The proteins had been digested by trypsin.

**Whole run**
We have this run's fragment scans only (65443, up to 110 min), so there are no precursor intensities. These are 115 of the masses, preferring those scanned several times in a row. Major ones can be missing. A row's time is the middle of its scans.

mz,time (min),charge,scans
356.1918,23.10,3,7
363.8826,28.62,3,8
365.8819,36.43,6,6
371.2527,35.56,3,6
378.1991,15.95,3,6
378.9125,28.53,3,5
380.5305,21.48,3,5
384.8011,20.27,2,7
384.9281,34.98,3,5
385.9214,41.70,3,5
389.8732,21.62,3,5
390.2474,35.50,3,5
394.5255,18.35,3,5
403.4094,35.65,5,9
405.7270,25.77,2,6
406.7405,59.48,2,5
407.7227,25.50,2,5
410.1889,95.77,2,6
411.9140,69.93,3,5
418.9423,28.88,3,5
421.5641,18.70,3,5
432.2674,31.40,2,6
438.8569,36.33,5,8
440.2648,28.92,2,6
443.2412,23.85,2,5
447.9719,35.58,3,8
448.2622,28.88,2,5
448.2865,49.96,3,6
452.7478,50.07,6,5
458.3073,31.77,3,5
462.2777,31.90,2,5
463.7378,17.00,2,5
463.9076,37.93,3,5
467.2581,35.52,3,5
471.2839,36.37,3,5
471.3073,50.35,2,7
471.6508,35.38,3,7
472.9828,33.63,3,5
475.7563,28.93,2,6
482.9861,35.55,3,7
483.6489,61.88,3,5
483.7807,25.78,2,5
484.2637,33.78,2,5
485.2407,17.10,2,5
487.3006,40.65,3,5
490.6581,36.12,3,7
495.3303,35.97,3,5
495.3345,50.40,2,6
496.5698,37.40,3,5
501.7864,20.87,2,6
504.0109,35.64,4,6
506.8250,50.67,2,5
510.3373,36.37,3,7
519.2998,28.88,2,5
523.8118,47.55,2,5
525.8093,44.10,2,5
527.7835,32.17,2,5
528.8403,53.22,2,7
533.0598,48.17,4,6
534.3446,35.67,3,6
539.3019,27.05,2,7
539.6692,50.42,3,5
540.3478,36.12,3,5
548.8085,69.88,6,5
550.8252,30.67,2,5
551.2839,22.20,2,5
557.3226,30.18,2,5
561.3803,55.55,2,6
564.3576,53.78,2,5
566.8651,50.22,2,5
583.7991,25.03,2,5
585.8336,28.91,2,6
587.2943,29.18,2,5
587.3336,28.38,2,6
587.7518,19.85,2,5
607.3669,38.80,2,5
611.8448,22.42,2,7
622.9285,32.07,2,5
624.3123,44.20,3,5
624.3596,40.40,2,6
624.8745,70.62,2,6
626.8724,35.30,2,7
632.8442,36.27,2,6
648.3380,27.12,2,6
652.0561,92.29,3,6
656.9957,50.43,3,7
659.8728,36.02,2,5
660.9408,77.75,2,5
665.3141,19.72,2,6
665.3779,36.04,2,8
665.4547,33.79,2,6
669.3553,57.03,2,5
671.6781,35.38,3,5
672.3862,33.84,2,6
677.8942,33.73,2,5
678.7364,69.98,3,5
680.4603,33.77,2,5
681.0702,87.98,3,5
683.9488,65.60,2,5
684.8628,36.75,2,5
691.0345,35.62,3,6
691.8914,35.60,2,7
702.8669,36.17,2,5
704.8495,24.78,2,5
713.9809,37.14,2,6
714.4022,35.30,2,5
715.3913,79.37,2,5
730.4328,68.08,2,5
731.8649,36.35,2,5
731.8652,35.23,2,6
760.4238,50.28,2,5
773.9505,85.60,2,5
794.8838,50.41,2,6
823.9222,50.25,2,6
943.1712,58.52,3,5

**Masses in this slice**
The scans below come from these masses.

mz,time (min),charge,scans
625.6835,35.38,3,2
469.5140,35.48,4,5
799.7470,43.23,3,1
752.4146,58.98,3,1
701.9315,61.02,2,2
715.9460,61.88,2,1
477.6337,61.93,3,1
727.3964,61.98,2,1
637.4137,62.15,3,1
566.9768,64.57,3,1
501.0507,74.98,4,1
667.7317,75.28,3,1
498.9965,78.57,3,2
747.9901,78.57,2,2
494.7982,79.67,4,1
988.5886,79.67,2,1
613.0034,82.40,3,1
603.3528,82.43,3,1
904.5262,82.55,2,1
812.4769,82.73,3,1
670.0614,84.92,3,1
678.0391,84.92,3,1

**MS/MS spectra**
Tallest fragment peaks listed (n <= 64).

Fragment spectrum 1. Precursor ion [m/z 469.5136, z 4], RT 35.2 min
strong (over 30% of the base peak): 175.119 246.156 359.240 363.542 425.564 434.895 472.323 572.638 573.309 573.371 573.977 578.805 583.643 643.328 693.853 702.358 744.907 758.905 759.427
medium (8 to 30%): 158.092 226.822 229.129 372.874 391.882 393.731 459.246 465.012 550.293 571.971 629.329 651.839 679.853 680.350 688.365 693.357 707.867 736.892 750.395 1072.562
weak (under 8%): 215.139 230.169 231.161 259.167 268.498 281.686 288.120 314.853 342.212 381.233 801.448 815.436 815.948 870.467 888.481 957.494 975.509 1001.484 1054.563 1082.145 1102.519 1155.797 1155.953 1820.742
Fragment ions: 359.24 y3+ | 175.12 y1+ | 643.33 b9-NH3++ | 578.81 b8-NH3++ | 573.37 y5+ | 472.32 y4+ | 434.90 b9+++ | 702.36 b10++ | 758.91 b11++ | 246.16 y2+ | 759.43 y7+ | 693.85 b10-NH3++ | 550.29 b7-NH3++ | 651.84 b9++ | 693.36 b10-H2O++ | 707.87 y13++ | 465.01 precursor-H2O++++ | 1072.56 y10+ | 372.87 b7+++ | 229.13 y2-NH3+ | 158.09 y1-NH3+ | 393.73 b4-NH3++ | 750.40 b11-NH3++ | 391.88 b8+++ | 888.48 y8+ | 231.16 b1++ | 342.21 y3-NH3+ | 268.50 b4+++ | 975.51 y9+ | 215.14 internal TL | 870.47 y8-H2O+ | 957.49 y9-H2O+ | 288.12 internal GET
Match: [TMTpro]-REGRPSEGETLIAR
Reliability: high
Alternative assignments: none in contention

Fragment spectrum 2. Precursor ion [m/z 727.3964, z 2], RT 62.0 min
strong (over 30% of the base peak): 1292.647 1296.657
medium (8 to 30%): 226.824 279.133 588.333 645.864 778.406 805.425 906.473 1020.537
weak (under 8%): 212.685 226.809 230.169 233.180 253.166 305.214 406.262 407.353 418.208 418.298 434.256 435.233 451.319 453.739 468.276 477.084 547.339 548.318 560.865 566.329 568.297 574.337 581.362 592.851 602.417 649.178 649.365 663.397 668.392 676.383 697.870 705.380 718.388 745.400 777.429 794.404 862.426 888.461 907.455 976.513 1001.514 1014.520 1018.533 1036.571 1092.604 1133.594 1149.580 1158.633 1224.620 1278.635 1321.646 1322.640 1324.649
Fragment ions: 588.33 b7++ | 1020.54 y8+ | 279.13 y2+ | 805.43 b4+ | 906.47 b5+ | 778.41 y6+ | 649.37 y5+ | 434.26 b1+ | 676.38 b3+ | 418.21 y3-NH3+ | 888.46 b5-H2O+ | 547.34 b2+ | 1158.63 b7-NH3+ | 406.26 a1+ | 907.46 y7+ | 305.21 tag ion | 435.23 y3+ | 718.39 precursor-H2O++ | 777.43 a4+ | 548.32 y4+
Match: [TMTpro]-ELEETIRPY
Reliability: high
Alternative assignments: none in contention

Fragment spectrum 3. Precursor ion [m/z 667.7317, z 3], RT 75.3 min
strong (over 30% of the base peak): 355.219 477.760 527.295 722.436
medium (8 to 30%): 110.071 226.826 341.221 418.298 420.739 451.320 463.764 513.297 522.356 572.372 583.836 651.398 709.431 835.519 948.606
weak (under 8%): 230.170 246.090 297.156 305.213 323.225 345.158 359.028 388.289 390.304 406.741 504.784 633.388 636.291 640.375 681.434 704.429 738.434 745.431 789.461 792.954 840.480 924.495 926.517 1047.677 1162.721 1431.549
Fragment ions: 477.76 b6++ | 527.30 b7++ | 355.22 b4++ | 722.44 y4+ | 420.74 b5++ | 572.37 b3+ | 451.32 y1+ | 522.36 y2+ | 418.30 b1+ | 835.52 y5+ | 651.40 y3+ | 583.84 b8++ | 110.07 immonium H | 948.61 y6+ | 709.43 b4+ | 305.21 tag ion | 640.38 b9++ | 390.30 a1+ | 633.39 y3-H2O+ | 345.16 internal MNV | 636.29 internal PGHMNV | 681.43 a4+ | 246.09 internal MN | 704.43 y4-H2O+ | 1047.68 y7+
Match: [TMTpro]-LPGHMNVLLAEAK[TMTpro]
Reliability: high
Alternative assignments: none in contention

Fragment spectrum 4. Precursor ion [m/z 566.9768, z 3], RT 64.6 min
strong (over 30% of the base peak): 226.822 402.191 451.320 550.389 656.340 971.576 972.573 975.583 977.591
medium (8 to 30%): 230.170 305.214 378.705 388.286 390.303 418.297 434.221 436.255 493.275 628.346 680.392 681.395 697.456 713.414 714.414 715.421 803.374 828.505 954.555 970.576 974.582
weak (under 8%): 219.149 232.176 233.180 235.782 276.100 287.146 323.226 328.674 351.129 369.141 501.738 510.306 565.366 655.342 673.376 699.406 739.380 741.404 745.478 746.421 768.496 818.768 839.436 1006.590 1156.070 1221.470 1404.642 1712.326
Fragment ions: 451.32 y1+ | 656.34 b3+ | 550.39 y2+ | 697.46 y3+ | 493.28 b2+ | 803.37 b4+ | 305.21 tag ion | 628.35 a3+ | 436.26 b1+ | 768.50 y4+ | 739.38 b4-CH4SO+
Match: [TMTpro]-MGYM[Oxidation]QAFVK[TMTpro]
Reliability: high
Alternative assignments: none in contention

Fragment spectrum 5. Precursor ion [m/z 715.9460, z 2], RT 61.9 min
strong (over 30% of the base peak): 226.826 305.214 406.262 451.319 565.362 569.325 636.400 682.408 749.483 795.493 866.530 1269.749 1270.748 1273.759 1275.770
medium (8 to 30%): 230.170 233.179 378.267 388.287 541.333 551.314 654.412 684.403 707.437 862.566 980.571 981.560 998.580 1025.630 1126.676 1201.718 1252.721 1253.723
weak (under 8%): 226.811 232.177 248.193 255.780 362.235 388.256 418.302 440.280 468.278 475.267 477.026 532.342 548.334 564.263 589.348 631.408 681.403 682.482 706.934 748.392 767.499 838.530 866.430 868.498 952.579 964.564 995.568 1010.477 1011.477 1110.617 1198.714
Fragment ions: 682.41 b3+ | 795.49 b4+ | 636.40 y3+ | 569.33 b2+ | 749.48 y4+ | 406.26 b1+ | 565.36 y2+ | 866.53 b5+ | 451.32 y1+ | 305.21 tag ion | 1025.63 y6+ | 862.57 y5+ | 980.57 b6+ | 654.41 a3+ | 541.33 a2+ | 551.31 b2-H2O+ | 378.27 a1+ | 707.44 precursor-NH3++ | 706.93 precursor-H2O++ | 838.53 a5+ | 767.50 a4+ | 548.33 y2-NH3+ | 952.58 a6+
Match: [TMTpro]-TYILANK[TMTpro]
Reliability: high
Alternative assignments: none in contention

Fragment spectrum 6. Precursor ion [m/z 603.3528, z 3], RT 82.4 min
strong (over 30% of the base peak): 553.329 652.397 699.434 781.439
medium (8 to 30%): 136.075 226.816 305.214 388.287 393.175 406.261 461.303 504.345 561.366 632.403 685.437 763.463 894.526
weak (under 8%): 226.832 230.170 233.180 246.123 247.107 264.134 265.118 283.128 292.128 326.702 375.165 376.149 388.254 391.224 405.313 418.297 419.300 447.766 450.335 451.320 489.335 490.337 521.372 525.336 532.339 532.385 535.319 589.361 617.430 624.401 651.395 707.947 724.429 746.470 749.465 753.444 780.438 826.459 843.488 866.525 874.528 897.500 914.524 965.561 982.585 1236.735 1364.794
Fragment ions: 781.44 b4+ | 553.33 b2+ | 652.40 b3+ | 699.43 b7++ | 305.21 tag ion | 136.08 immonium Y | 561.37 internal K[TMTpro]Q | 763.46 b8++ | 632.40 internal AK[TMTpro]Q | 504.35 internal AK[TMTpro] | 406.26 b1+ | 894.53 b5+ | 393.18 y3-H2O+ | 283.13 y2+ | 843.49 y4+ | 753.44 a4+ | 914.52 y5+ | 965.56 b6+ | 624.40 a3+ | 617.43 internal IAK[TMTpro] | 746.47 internal EIAK[TMTpro] | 265.12 y2-H2O+ | 535.32 b2-H2O+ | 525.34 a2+ | 292.13 internal QY | 724.43 internal K[TMTpro]QY | 264.13 internal QY-CO | 866.53 a5+ | 897.50 y5-NH3+ | 826.46 y4-NH3+
Match: [TMTpro]-TFVEIAK[TMTpro]QYT
Reliability: high
Alternative assignments: none in contention

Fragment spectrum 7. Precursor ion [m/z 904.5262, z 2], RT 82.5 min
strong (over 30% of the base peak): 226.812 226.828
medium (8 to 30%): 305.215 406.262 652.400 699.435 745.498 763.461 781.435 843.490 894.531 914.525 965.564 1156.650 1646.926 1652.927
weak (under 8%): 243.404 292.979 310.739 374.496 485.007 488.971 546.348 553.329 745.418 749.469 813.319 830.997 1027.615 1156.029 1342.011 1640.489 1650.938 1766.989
Same neutral mass as scan 6, in a different charge state and at about the same time. Shared peaks include that scan's b3+, b4+, b5+, b6+, b7++, b8++, y4+ and y5+.
Fragment ions: 781.44 b4+ | 699.44 b7++ | 763.46 b8++ | 894.53 b5+ | 965.56 b6+ | 843.49 y4+ | 652.40 b3+ | 406.26 b1+ | 914.53 y5+ | 305.22 tag ion | 1156.65 y7+ | 1027.62 y6+ | 553.33 b2+
Match: [TMTpro]-TFVEIAK[TMTpro]QYT
Reliability: high
Alternative assignments: none in contention

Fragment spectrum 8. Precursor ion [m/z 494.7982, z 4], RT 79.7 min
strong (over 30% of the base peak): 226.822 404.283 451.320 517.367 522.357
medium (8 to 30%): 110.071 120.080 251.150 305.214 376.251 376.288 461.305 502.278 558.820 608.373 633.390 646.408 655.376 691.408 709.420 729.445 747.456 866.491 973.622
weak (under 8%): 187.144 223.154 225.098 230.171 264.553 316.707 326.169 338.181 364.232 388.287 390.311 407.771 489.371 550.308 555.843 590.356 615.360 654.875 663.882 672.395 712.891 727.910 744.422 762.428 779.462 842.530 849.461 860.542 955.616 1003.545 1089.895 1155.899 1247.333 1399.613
Fragment ions: 404.28 b1+ | 451.32 y1+ | 517.37 b2+ | 522.36 y2+ | 646.41 b3+ | 110.07 immonium H | 866.49 y5+ | 251.15 internal LH | 305.21 tag ion | 376.29 a1+ | 502.28 y6++ | 973.62 b6+ | 729.45 b4-H2O+ | 747.46 b4+ | 655.38 b9-H2O++ 13C | 633.39 y3-NH3+ | 558.82 y7++ | 615.36 y8++ | 654.88 b9-H2O++ | 555.84 b7++ | 550.31 y7-NH3++ | 779.46 y4+ | 727.91 b10++ | 860.54 b5+ | 849.46 y5-NH3+ | 225.10 internal HS | 338.18 internal LHS | 842.53 b5-H2O+ | 590.36 b8-H2O++ | 663.88 b9++ | 223.15 internal LH-CO | 955.62 b6-H2O+ | 1003.55 y6+ | 489.37 a2+ | 762.43 y4-NH3+ | 364.23 internal ILH
Match: [TMTpro]-VLETILHSEQAK[TMTpro]
Reliability: high
Alternative assignments: none in contention

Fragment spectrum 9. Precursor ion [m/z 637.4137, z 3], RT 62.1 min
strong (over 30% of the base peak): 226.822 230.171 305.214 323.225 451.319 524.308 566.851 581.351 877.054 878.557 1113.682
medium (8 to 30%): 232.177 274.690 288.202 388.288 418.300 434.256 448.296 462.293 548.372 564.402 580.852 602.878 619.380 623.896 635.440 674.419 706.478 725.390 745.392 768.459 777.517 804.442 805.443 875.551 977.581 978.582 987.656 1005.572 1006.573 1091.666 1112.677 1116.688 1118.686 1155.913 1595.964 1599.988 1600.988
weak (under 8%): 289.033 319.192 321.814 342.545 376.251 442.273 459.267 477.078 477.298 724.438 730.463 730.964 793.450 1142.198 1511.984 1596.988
Fragment ions: 451.32 y1+ | 305.21 tag ion | 1116.69 b5-NH3+ | 462.29 b3++ | 706.48 y4+ | 602.88 b6++ | 635.44 y3+ | 987.66 y7+ | 564.40 y2+ | 777.52 y5+ | 730.96 b9++ 13C | 730.46 b9++
Match: [TMTpro]-GEK[TMTpro]PLAAALK[TMTpro]
Reliability: fairly high
Alternative assignments: none in contention

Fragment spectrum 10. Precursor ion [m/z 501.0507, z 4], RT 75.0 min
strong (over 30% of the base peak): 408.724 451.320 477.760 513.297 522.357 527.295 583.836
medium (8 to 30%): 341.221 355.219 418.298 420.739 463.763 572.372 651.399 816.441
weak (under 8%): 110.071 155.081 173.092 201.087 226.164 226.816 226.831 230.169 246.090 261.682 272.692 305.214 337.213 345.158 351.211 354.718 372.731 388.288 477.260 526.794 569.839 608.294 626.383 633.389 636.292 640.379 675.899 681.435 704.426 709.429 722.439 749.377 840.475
Same neutral mass as scan 3, at another charge and at about the same time. The peaks in common include scan 3's b6++, b7++, b8++, b9++, y1+, y2+, y3+ and y4+.
Fragment ions: 477.76 b6++ | 527.30 b7++ | 451.32 y1+ | 583.84 b8++ | 522.36 y2+ | 355.22 b4++ | 420.74 b5++ | 418.30 b1+ | 572.37 b3+ | 651.40 y3+ | 640.38 b9++ | 709.43 b4+ | 633.39 y3-H2O+ | 722.44 y4+ | 305.21 tag ion | 201.09 internal AE | 155.08 internal PG | 173.09 internal AE-CO | 261.68 y2++ | 110.07 immonium H | 226.16 y1++ | 675.90 b10++ | 636.29 internal PGHMNV | 246.09 internal MN | 345.16 internal MNV | 704.43 y4-H2O+ | 681.44 a4+ | 840.48 b5+
Match: [TMTpro]-LPGHMNVLLAEAK[TMTpro]
Reliability: high
Alternative assignments: none in contention

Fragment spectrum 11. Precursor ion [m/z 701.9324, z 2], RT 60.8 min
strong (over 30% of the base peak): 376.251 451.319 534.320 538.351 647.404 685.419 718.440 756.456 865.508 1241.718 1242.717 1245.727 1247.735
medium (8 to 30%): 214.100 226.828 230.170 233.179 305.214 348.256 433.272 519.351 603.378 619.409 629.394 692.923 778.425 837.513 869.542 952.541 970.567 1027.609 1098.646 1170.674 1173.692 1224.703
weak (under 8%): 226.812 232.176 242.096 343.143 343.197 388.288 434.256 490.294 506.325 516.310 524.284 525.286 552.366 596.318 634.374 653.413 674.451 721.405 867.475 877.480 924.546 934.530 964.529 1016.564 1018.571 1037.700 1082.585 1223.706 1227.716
Fragment ions: 718.44 b5+ | 647.40 b4+ | 756.46 y4+ | 538.35 y2+ | 534.32 b3+ | 685.42 y3+ | 376.25 b1+ | 451.32 y1+ | 865.51 b6+ | 1027.61 y7+ | 305.21 tag ion | 952.54 b7+ | 869.54 y5+ | 692.92 precursor-H2O++ | 348.26 a1+ | 619.41 a4+ | 433.27 b2+ | 629.39 b4-H2O+ | 837.51 a6+ | 506.33 a3+ | 516.31 b3-H2O+ | 934.53 b7-H2O+ | 343.20 internal GTIA | 924.55 a7+
Match: [TMTpro]-AGTIAFSK[TMTpro]
Reliability: high
Alternative assignments: none in contention
Likely also present: [TMTpro]-ESISGVSLDEETTK[TMTpro] (3+), giving 552.37 y2+ | 634.37 b3+ | 653.41 y3+ | 721.41 b4+ | 778.43 b5+ | 964.53 b7+

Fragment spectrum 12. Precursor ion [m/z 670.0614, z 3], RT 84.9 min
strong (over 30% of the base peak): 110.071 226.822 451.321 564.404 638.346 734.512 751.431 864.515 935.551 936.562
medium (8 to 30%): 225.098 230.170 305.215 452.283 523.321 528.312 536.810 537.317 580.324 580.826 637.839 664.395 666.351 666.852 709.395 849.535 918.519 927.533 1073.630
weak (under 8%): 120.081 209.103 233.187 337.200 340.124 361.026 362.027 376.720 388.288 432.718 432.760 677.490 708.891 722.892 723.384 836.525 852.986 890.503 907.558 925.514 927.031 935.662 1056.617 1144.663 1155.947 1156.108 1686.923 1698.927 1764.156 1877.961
Fragment ions: 638.35 b3+ | 936.56 y6+ | 935.55 b6+ | 751.43 b4+ | 110.07 immonium H | 451.32 y1+ | 864.52 b5+ | 564.40 y2+ | 734.51 y4+ | 849.54 y5+ | 537.32 y7++ | 666.85 b10++ 13C | 666.35 b10++ | 637.84 b9++ | 1073.63 y7+ | 452.28 b1+ | 523.32 b2+ | 536.81 b7++ | 528.31 y7-H2O++ | 580.83 b8++ 13C | 225.10 internal HS | 580.32 b8++ | 305.22 tag ion | 677.49 y3+ | 209.10 internal AH | 722.89 b11++ | 836.53 a5+ | 120.08 immonium F | 340.12 internal HSD | 907.56 a6+ | 1144.66 y8+
Match: [TMTpro]-FADLLAHSDGLIK[TMTpro]
Reliability: high
Alternative assignments: none in contention

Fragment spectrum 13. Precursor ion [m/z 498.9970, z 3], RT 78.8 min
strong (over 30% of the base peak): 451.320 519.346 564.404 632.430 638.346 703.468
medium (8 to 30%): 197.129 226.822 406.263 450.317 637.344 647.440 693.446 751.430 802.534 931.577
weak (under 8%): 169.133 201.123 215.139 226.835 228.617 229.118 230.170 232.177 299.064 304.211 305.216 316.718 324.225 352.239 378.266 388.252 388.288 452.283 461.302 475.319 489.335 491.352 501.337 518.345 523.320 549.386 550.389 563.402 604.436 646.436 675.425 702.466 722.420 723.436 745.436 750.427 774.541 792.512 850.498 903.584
Fragment ions: 451.32 y1+ | 703.47 b4+ | 632.43 b3+ | 519.35 b2+ | 564.40 y2+ | 693.45 y3+ | 802.53 b5+ | 406.26 b1+ | 931.58 b6+ | 604.44 a3+ | 501.34 b2-H2O+ | 491.35 a2+ | 305.22 tag ion | 229.12 internal VE | 201.12 internal VE-CO | 792.51 y4+ | 774.54 a5+ | 378.27 a1+ | 388.25 y4-NH3++ | 903.58 a6+
Match: [TMTpro]-TLLAVEIK[TMTpro]
Reliability: high
Alternative assignments: none in contention
Likely also present: [TMTpro]-FADIVPVK[TMTpro] (3+), giving 523.32 b2+ | 550.39 y2+ | 638.35 b3+ | 647.44 y3+ | 751.43 b4+ | 850.50 b5+

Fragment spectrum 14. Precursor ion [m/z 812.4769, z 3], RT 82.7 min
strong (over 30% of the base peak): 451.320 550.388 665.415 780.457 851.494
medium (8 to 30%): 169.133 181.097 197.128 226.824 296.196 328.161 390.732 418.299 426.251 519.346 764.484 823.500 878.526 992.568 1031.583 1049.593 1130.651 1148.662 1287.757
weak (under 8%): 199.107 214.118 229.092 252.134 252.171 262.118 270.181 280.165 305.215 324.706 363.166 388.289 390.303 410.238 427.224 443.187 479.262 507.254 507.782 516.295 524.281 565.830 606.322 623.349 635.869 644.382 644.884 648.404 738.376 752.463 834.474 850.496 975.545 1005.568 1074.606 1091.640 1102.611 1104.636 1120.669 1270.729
Fragment ions: 851.49 b5+ | 665.42 y3+ | 451.32 y1+ | 780.46 b4+ | 550.39 y2+ | 418.30 b1+ | 197.13 internal VP | 1148.66 b8+ | 181.10 internal PT-H2O | 764.48 y4+ | 1031.58 b7-H2O+ | 519.35 b2+ | 992.57 y6+ | 1049.59 b7+ | 1287.76 y9+ | 169.13 internal VP-CO | 1130.65 b8-H2O+ | 823.50 a5+ | 296.20 internal VPV | 878.53 y5+ | 328.16 internal VNN | 1091.64 y7+ | 524.28 internal PVVNN | 623.35 internal PVVNNV | 410.24 internal PVVN | 1120.67 a8+ | 644.88 y9++ 13C | 1270.73 y9-NH3+ | 199.11 internal PT | 229.09 internal NN | 305.22 tag ion | 390.30 a1+ | 644.38 y9++ | 975.55 y6-NH3+ | 363.17 internal TFN | 262.12 internal FN | 635.87 y9-NH3++ | 648.40 b3-H2O+ | 214.12 internal VN | 752.46 a4+ | 1074.61 y7-NH3+ | 834.47 b5-NH3+ | 443.19 internal NNVD
Match: [TMTpro]-ITFNAPTVPVVNNVDVK[TMTpro]
Reliability: high
Alternative assignments: none in contention

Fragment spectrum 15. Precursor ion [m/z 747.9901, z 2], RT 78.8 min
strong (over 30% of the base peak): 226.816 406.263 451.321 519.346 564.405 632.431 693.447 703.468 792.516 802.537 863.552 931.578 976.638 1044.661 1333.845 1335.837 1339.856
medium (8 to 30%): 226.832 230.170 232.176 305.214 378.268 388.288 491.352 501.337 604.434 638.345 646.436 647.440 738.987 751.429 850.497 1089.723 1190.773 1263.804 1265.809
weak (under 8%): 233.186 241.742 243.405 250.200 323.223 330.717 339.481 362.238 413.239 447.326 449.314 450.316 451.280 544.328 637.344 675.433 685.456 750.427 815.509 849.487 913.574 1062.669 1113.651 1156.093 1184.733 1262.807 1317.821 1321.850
Same neutral mass as scan 13, in a different charge state and at about the same time. The peaks in common include that scan's b3+, b4+, b5+, b6+, y1+, y2+, y3+ and y4+.
Fragment ions: 703.47 b4+ | 632.43 b3+ | 451.32 y1+ | 931.58 b6+ | 693.45 y3+ | 519.35 b2+ | 802.54 b5+ | 564.41 y2+ | 406.26 b1+ | 792.52 y4+ | 863.55 y5+ | 1044.66 b7+ | 976.64 y6+ | 305.21 tag ion | 1089.72 y7+ | 738.99 precursor-H2O++ | 604.43 a3+ | 501.34 b2-H2O+ | 491.35 a2+ | 378.27 a1+ | 675.43 y3-H2O+ | 913.57 b6-H2O+ | 413.24 internal LAVE | 685.46 b4-H2O+
Match: [TMTpro]-TLLAVEIK[TMTpro]
Reliability: high
Alternative assignments: none in contention
Likely also present: [TMTpro]-FADIVPVK[TMTpro] (2+), giving 638.35 b3+ | 647.44 y3+ | 751.43 b4+ | 850.50 b5+

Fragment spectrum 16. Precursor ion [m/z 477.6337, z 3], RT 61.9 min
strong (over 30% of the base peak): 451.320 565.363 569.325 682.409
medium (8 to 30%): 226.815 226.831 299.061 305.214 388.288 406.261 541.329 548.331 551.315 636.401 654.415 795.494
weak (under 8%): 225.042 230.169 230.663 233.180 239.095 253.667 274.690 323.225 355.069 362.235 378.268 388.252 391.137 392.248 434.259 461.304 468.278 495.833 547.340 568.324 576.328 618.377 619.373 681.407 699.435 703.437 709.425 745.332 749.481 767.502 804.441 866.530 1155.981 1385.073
The same neutral mass as scan 5, at another charge and at about the same time. Recurring here: that scan's b2+, b3+, b4+, b5+, y1+, y2+, y3+ and y4+.
Fragment ions: 569.33 b2+ | 682.41 b3+ | 565.36 y2+ | 451.32 y1+ | 406.26 b1+ | 636.40 y3+ | 654.42 a3+ | 305.21 tag ion | 795.49 b4+ | 541.33 a2+ | 551.32 b2-H2O+ | 548.33 y2-NH3+ | 619.37 y3-NH3+ | 749.48 y4+ | 866.53 b5+ | 378.27 a1+ | 767.50 a4+
Match: [TMTpro]-TYILANK[TMTpro]
Reliability: high
Alternative assignments: none in contention

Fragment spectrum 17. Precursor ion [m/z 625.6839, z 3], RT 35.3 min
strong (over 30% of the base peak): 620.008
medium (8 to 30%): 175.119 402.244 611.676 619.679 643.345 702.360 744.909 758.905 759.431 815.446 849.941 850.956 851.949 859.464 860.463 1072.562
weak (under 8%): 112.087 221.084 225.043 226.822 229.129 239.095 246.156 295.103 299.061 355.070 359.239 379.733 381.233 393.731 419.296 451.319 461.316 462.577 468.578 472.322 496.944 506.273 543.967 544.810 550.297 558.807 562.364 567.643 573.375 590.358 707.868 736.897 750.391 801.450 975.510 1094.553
Same neutral mass as scan 1, at another charge and at about the same time. Shared peaks include that scan's y2+, y3+, y4+, y5+, y7+, y9+, y10+ and y13++.
Fragment ions: 620.01 precursor-NH3+++ | 619.68 precursor-H2O+++ | 1072.56 y10+ | 758.91 b11++ | 643.35 y12++ | 175.12 y1+ | 815.45 b12++ | 402.24 b4++ | 759.43 y7+ | 702.36 b10++ | 750.39 b11-NH3++ | 573.38 y5+ | 558.81 b7++ | 707.87 y13++ | 393.73 b4-NH3++ | 590.36 b2+ | 975.51 y9+ | 229.13 y2-NH3+ | 112.09 immonium R-NH3 | 550.30 b7-NH3++ | 461.32 b1+ | 562.36 a2+ | 246.16 y2+ | 472.32 y4+ | 359.24 y3+
Match: [TMTpro]-REGRPSEGETLIAR
Reliability: high
Alternative assignments: none in contention

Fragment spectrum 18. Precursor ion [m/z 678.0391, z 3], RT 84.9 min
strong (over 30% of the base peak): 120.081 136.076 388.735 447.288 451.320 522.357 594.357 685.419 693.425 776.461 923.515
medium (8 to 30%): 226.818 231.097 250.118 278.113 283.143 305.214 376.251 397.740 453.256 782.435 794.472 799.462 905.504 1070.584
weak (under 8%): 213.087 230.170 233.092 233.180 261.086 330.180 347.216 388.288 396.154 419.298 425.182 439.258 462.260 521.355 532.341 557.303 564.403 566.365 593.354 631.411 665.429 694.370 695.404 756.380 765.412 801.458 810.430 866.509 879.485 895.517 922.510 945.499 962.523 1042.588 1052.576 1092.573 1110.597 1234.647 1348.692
Fragment ions: 594.36 b3+ | 522.36 y2+ | 451.32 y1+ | 693.43 b4+ | 923.52 b6+ | 120.08 immonium F | 447.29 b2+ | 136.08 immonium Y | 685.42 y3+ | 776.46 b5-H2O+ | 794.47 b5+ | 799.46 y4+ | 1070.58 b7+ | 376.25 b1+ | 278.11 internal YN | 905.50 b6-H2O+ | 231.10 internal TE | 782.44 y4-NH3+ | 305.21 tag ion | 250.12 internal YN-CO | 566.37 a3+ | 213.09 internal TE-H2O | 962.52 y5+ | 945.50 y5-NH3+ | 665.43 a4+ | 895.52 a6+ | 419.30 a2+ | 1042.59 a7+ | 425.18 internal FYN | 1092.57 y6-NH3+ | 1052.58 b7-H2O+
Match: [TMTpro]-AAFVTEFYNYAK[TMTpro]
Reliability: high
Alternative assignments: none in contention

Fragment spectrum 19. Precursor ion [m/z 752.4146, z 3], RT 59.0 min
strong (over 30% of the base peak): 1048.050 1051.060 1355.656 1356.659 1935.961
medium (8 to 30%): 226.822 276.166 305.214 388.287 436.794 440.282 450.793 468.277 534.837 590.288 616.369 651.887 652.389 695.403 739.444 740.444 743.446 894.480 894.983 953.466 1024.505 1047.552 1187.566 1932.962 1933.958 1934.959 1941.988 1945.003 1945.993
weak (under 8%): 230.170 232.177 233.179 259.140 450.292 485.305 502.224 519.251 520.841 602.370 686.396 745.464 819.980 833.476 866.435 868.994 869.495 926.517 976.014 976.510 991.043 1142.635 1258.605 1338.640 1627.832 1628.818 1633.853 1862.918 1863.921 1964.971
Fragment ions: 1356.66 y12+ 13C | 1355.66 y12+ | 450.79 b2++ | 276.17 y2+ | 468.28 b1+ | 695.40 b7++ | 305.21 tag ion | 953.47 y8+ | 894.98 y13++ 13C | 616.37 b5++ | 534.84 b4++ | 1024.51 y9+ | 1187.57 y10+ | 652.39 b6++ 13C | 440.28 a1+ | 651.89 b6++ | 894.48 y13++ | 590.29 y5+ | 686.40 b7-H2O++ | 833.48 b9++ | 866.44 y7+ | 869.50 b10++ 13C | 1258.61 y11+ | 868.99 b10++ | 259.14 y2-NH3+ | 502.22 y4-NH3+ | 519.25 y4+ | 1338.64 y12-NH3+
Match: [TMTpro]-YK[TMTpro]PAYASLYANETR
Reliability: high
Alternative assignments: none in contention

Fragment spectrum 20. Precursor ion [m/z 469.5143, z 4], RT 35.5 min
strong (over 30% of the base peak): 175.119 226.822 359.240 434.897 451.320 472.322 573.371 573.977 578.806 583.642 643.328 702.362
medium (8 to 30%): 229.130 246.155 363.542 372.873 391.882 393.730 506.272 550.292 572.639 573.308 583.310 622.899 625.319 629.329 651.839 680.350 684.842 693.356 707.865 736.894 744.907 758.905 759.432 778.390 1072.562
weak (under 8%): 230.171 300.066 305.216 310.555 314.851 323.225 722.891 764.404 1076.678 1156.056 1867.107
The same neutral mass as scan 17, at another charge and at about the same time. Recurring here: scan 17's y1+, y2+, y3+, y4+, y5+, y7+, y10+ and y13++.
Fragment ions: 359.24 y3+ | 175.12 y1+ | 578.81 b8-NH3++ | 643.33 b9-NH3++ | 702.36 b10++ | 434.90 b9+++ | 472.32 y4+ | 573.37 y5+ | 550.29 b7-NH3++ | 758.91 b11++ | 246.16 y2+ | 759.43 y7+ | 693.36 b10-H2O++ | 506.27 b11+++ | 707.87 y13++ | 651.84 b9++ | 229.13 y2-NH3+ | 1072.56 y10+ | 391.88 b8+++ | 372.87 b7+++ | 393.73 b4-NH3++ | 305.22 tag ion
Match: [TMTpro]-REGRPSEGETLIAR
Reliability: high
Alternative assignments: none in contention

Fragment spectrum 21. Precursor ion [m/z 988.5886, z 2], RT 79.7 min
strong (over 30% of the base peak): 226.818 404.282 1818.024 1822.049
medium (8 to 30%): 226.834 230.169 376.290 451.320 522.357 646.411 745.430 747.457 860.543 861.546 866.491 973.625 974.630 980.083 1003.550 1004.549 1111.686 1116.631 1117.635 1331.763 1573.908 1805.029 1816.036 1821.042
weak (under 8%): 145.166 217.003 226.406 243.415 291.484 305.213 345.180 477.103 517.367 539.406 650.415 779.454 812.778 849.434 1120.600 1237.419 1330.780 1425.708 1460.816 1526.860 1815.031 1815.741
Same neutral mass as scan 8, in a different charge state and at about the same time. Shared peaks include scan 8's b4+, b5+, b6+, y1+, y2+, y4+, y5+ and y6+.
Fragment ions: 404.28 b1+ | 451.32 y1+ | 974.63 b6+ 13C | 1004.55 y6+ 13C | 1003.55 y6+ | 973.63 b6+ | 866.49 y5+ | 646.41 b3+ | 522.36 y2+ | 747.46 b4+ | 1117.64 y7+ 13C | 980.08 precursor-NH3++ | 1116.63 y7+ | 376.29 a1+ | 860.54 b5+ | 650.42 y3+ | 517.37 b2+ | 779.45 y4+ | 305.21 tag ion
Match: [TMTpro]-VLETILHSEQAK[TMTpro]
Reliability: high
Alternative assignments: none in contention

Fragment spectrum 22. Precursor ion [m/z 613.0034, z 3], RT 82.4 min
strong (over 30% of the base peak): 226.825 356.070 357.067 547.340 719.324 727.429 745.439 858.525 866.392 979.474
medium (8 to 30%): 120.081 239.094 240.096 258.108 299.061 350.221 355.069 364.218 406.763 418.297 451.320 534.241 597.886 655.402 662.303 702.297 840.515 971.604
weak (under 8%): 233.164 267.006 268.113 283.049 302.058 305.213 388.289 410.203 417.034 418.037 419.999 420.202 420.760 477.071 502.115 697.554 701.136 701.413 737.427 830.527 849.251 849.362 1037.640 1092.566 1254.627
Fragment ions: 719.32 y6+ | 745.44 b4+ | 866.39 y7+ | 547.34 b2+ | 727.43 b4-H2O+ | 979.47 y8+ | 858.53 b5+ | 418.30 b1+ | 120.08 immonium F | 662.30 y5+ | 840.52 b5-H2O+ | 971.60 b6+ | 534.24 y4+ | 702.30 y6-NH3+ | 830.53 a5+ | 1092.57 y9+ | 849.36 y7-NH3+ | 305.21 tag ion | 420.20 y3+
Match: [TMTpro]-LEPTILFGQNNMR
Reliability: high
Alternative assignments: none in contention

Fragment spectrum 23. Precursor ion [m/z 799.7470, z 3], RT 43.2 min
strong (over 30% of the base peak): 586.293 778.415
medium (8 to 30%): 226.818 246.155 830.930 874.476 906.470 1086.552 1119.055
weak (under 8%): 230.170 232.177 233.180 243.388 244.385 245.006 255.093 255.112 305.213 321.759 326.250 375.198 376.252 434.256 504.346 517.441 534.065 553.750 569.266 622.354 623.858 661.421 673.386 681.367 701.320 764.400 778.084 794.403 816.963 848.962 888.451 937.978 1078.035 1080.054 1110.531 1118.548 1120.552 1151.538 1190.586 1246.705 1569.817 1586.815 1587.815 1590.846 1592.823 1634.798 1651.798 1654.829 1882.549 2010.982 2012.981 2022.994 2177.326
Fragment ions: 586.29 y5+ | 778.42 precursor-CH4SO+++ | 906.47 b11++ | 246.16 y2+ | 830.93 y12++ | 623.86 y8++ | 673.39 b4-CH4SO+ | 376.25 b1+ | 622.35 b3+ | 681.37 y9++ | 701.32 y6+ | 569.27 y5-NH3+ | 1151.54 b8+ | 848.96 b10++ | 661.42 internal DK[TMTpro]I | 937.98 y14++ | 305.21 tag ion | 1246.71 y8+ | 888.45 y13++ | 375.20 y3+
Match: [TMTpro]-AM[Oxidation]VDNQGDK[TMTpro]IDPNEAR
Reliability: high
Alternative assignments: none in contention

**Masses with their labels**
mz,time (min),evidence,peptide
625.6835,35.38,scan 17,[TMTpro]-REGRPSEGETLIAR
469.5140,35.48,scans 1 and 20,[TMTpro]-REGRPSEGETLIAR
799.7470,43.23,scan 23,[TMTpro]-AM[Oxidation]VDNQGDK[TMTpro]IDPNEAR
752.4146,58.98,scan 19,[TMTpro]-YK[TMTpro]PAYASLYANETR
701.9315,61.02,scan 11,[TMTpro]-AGTIAFSK[TMTpro]
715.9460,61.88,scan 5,[TMTpro]-TYILANK[TMTpro]
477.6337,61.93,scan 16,[TMTpro]-TYILANK[TMTpro]
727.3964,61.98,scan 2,[TMTpro]-ELEETIRPY
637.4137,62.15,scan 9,[TMTpro]-GEK[TMTpro]PLAAALK[TMTpro]
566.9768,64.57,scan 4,[TMTpro]-MGYM[Oxidation]QAFVK[TMTpro]
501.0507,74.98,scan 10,[TMTpro]-LPGHMNVLLAEAK[TMTpro]
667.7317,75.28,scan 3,[TMTpro]-LPGHMNVLLAEAK[TMTpro]
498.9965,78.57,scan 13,[TMTpro]-TLLAVEIK[TMTpro]
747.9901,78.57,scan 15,[TMTpro]-TLLAVEIK[TMTpro]
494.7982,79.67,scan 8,[TMTpro]-VLETILHSEQAK[TMTpro]
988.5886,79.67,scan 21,[TMTpro]-VLETILHSEQAK[TMTpro]
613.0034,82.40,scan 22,[TMTpro]-LEPTILFGQNNMR
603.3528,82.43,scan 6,[TMTpro]-TFVEIAK[TMTpro]QYT
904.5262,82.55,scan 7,[TMTpro]-TFVEIAK[TMTpro]QYT
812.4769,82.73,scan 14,[TMTpro]-ITFNAPTVPVVNNVDVK[TMTpro]
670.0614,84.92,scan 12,[TMTpro]-FADLLAHSDGLIK[TMTpro]
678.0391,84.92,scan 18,[TMTpro]-AAFVTEFYNYAK[TMTpro]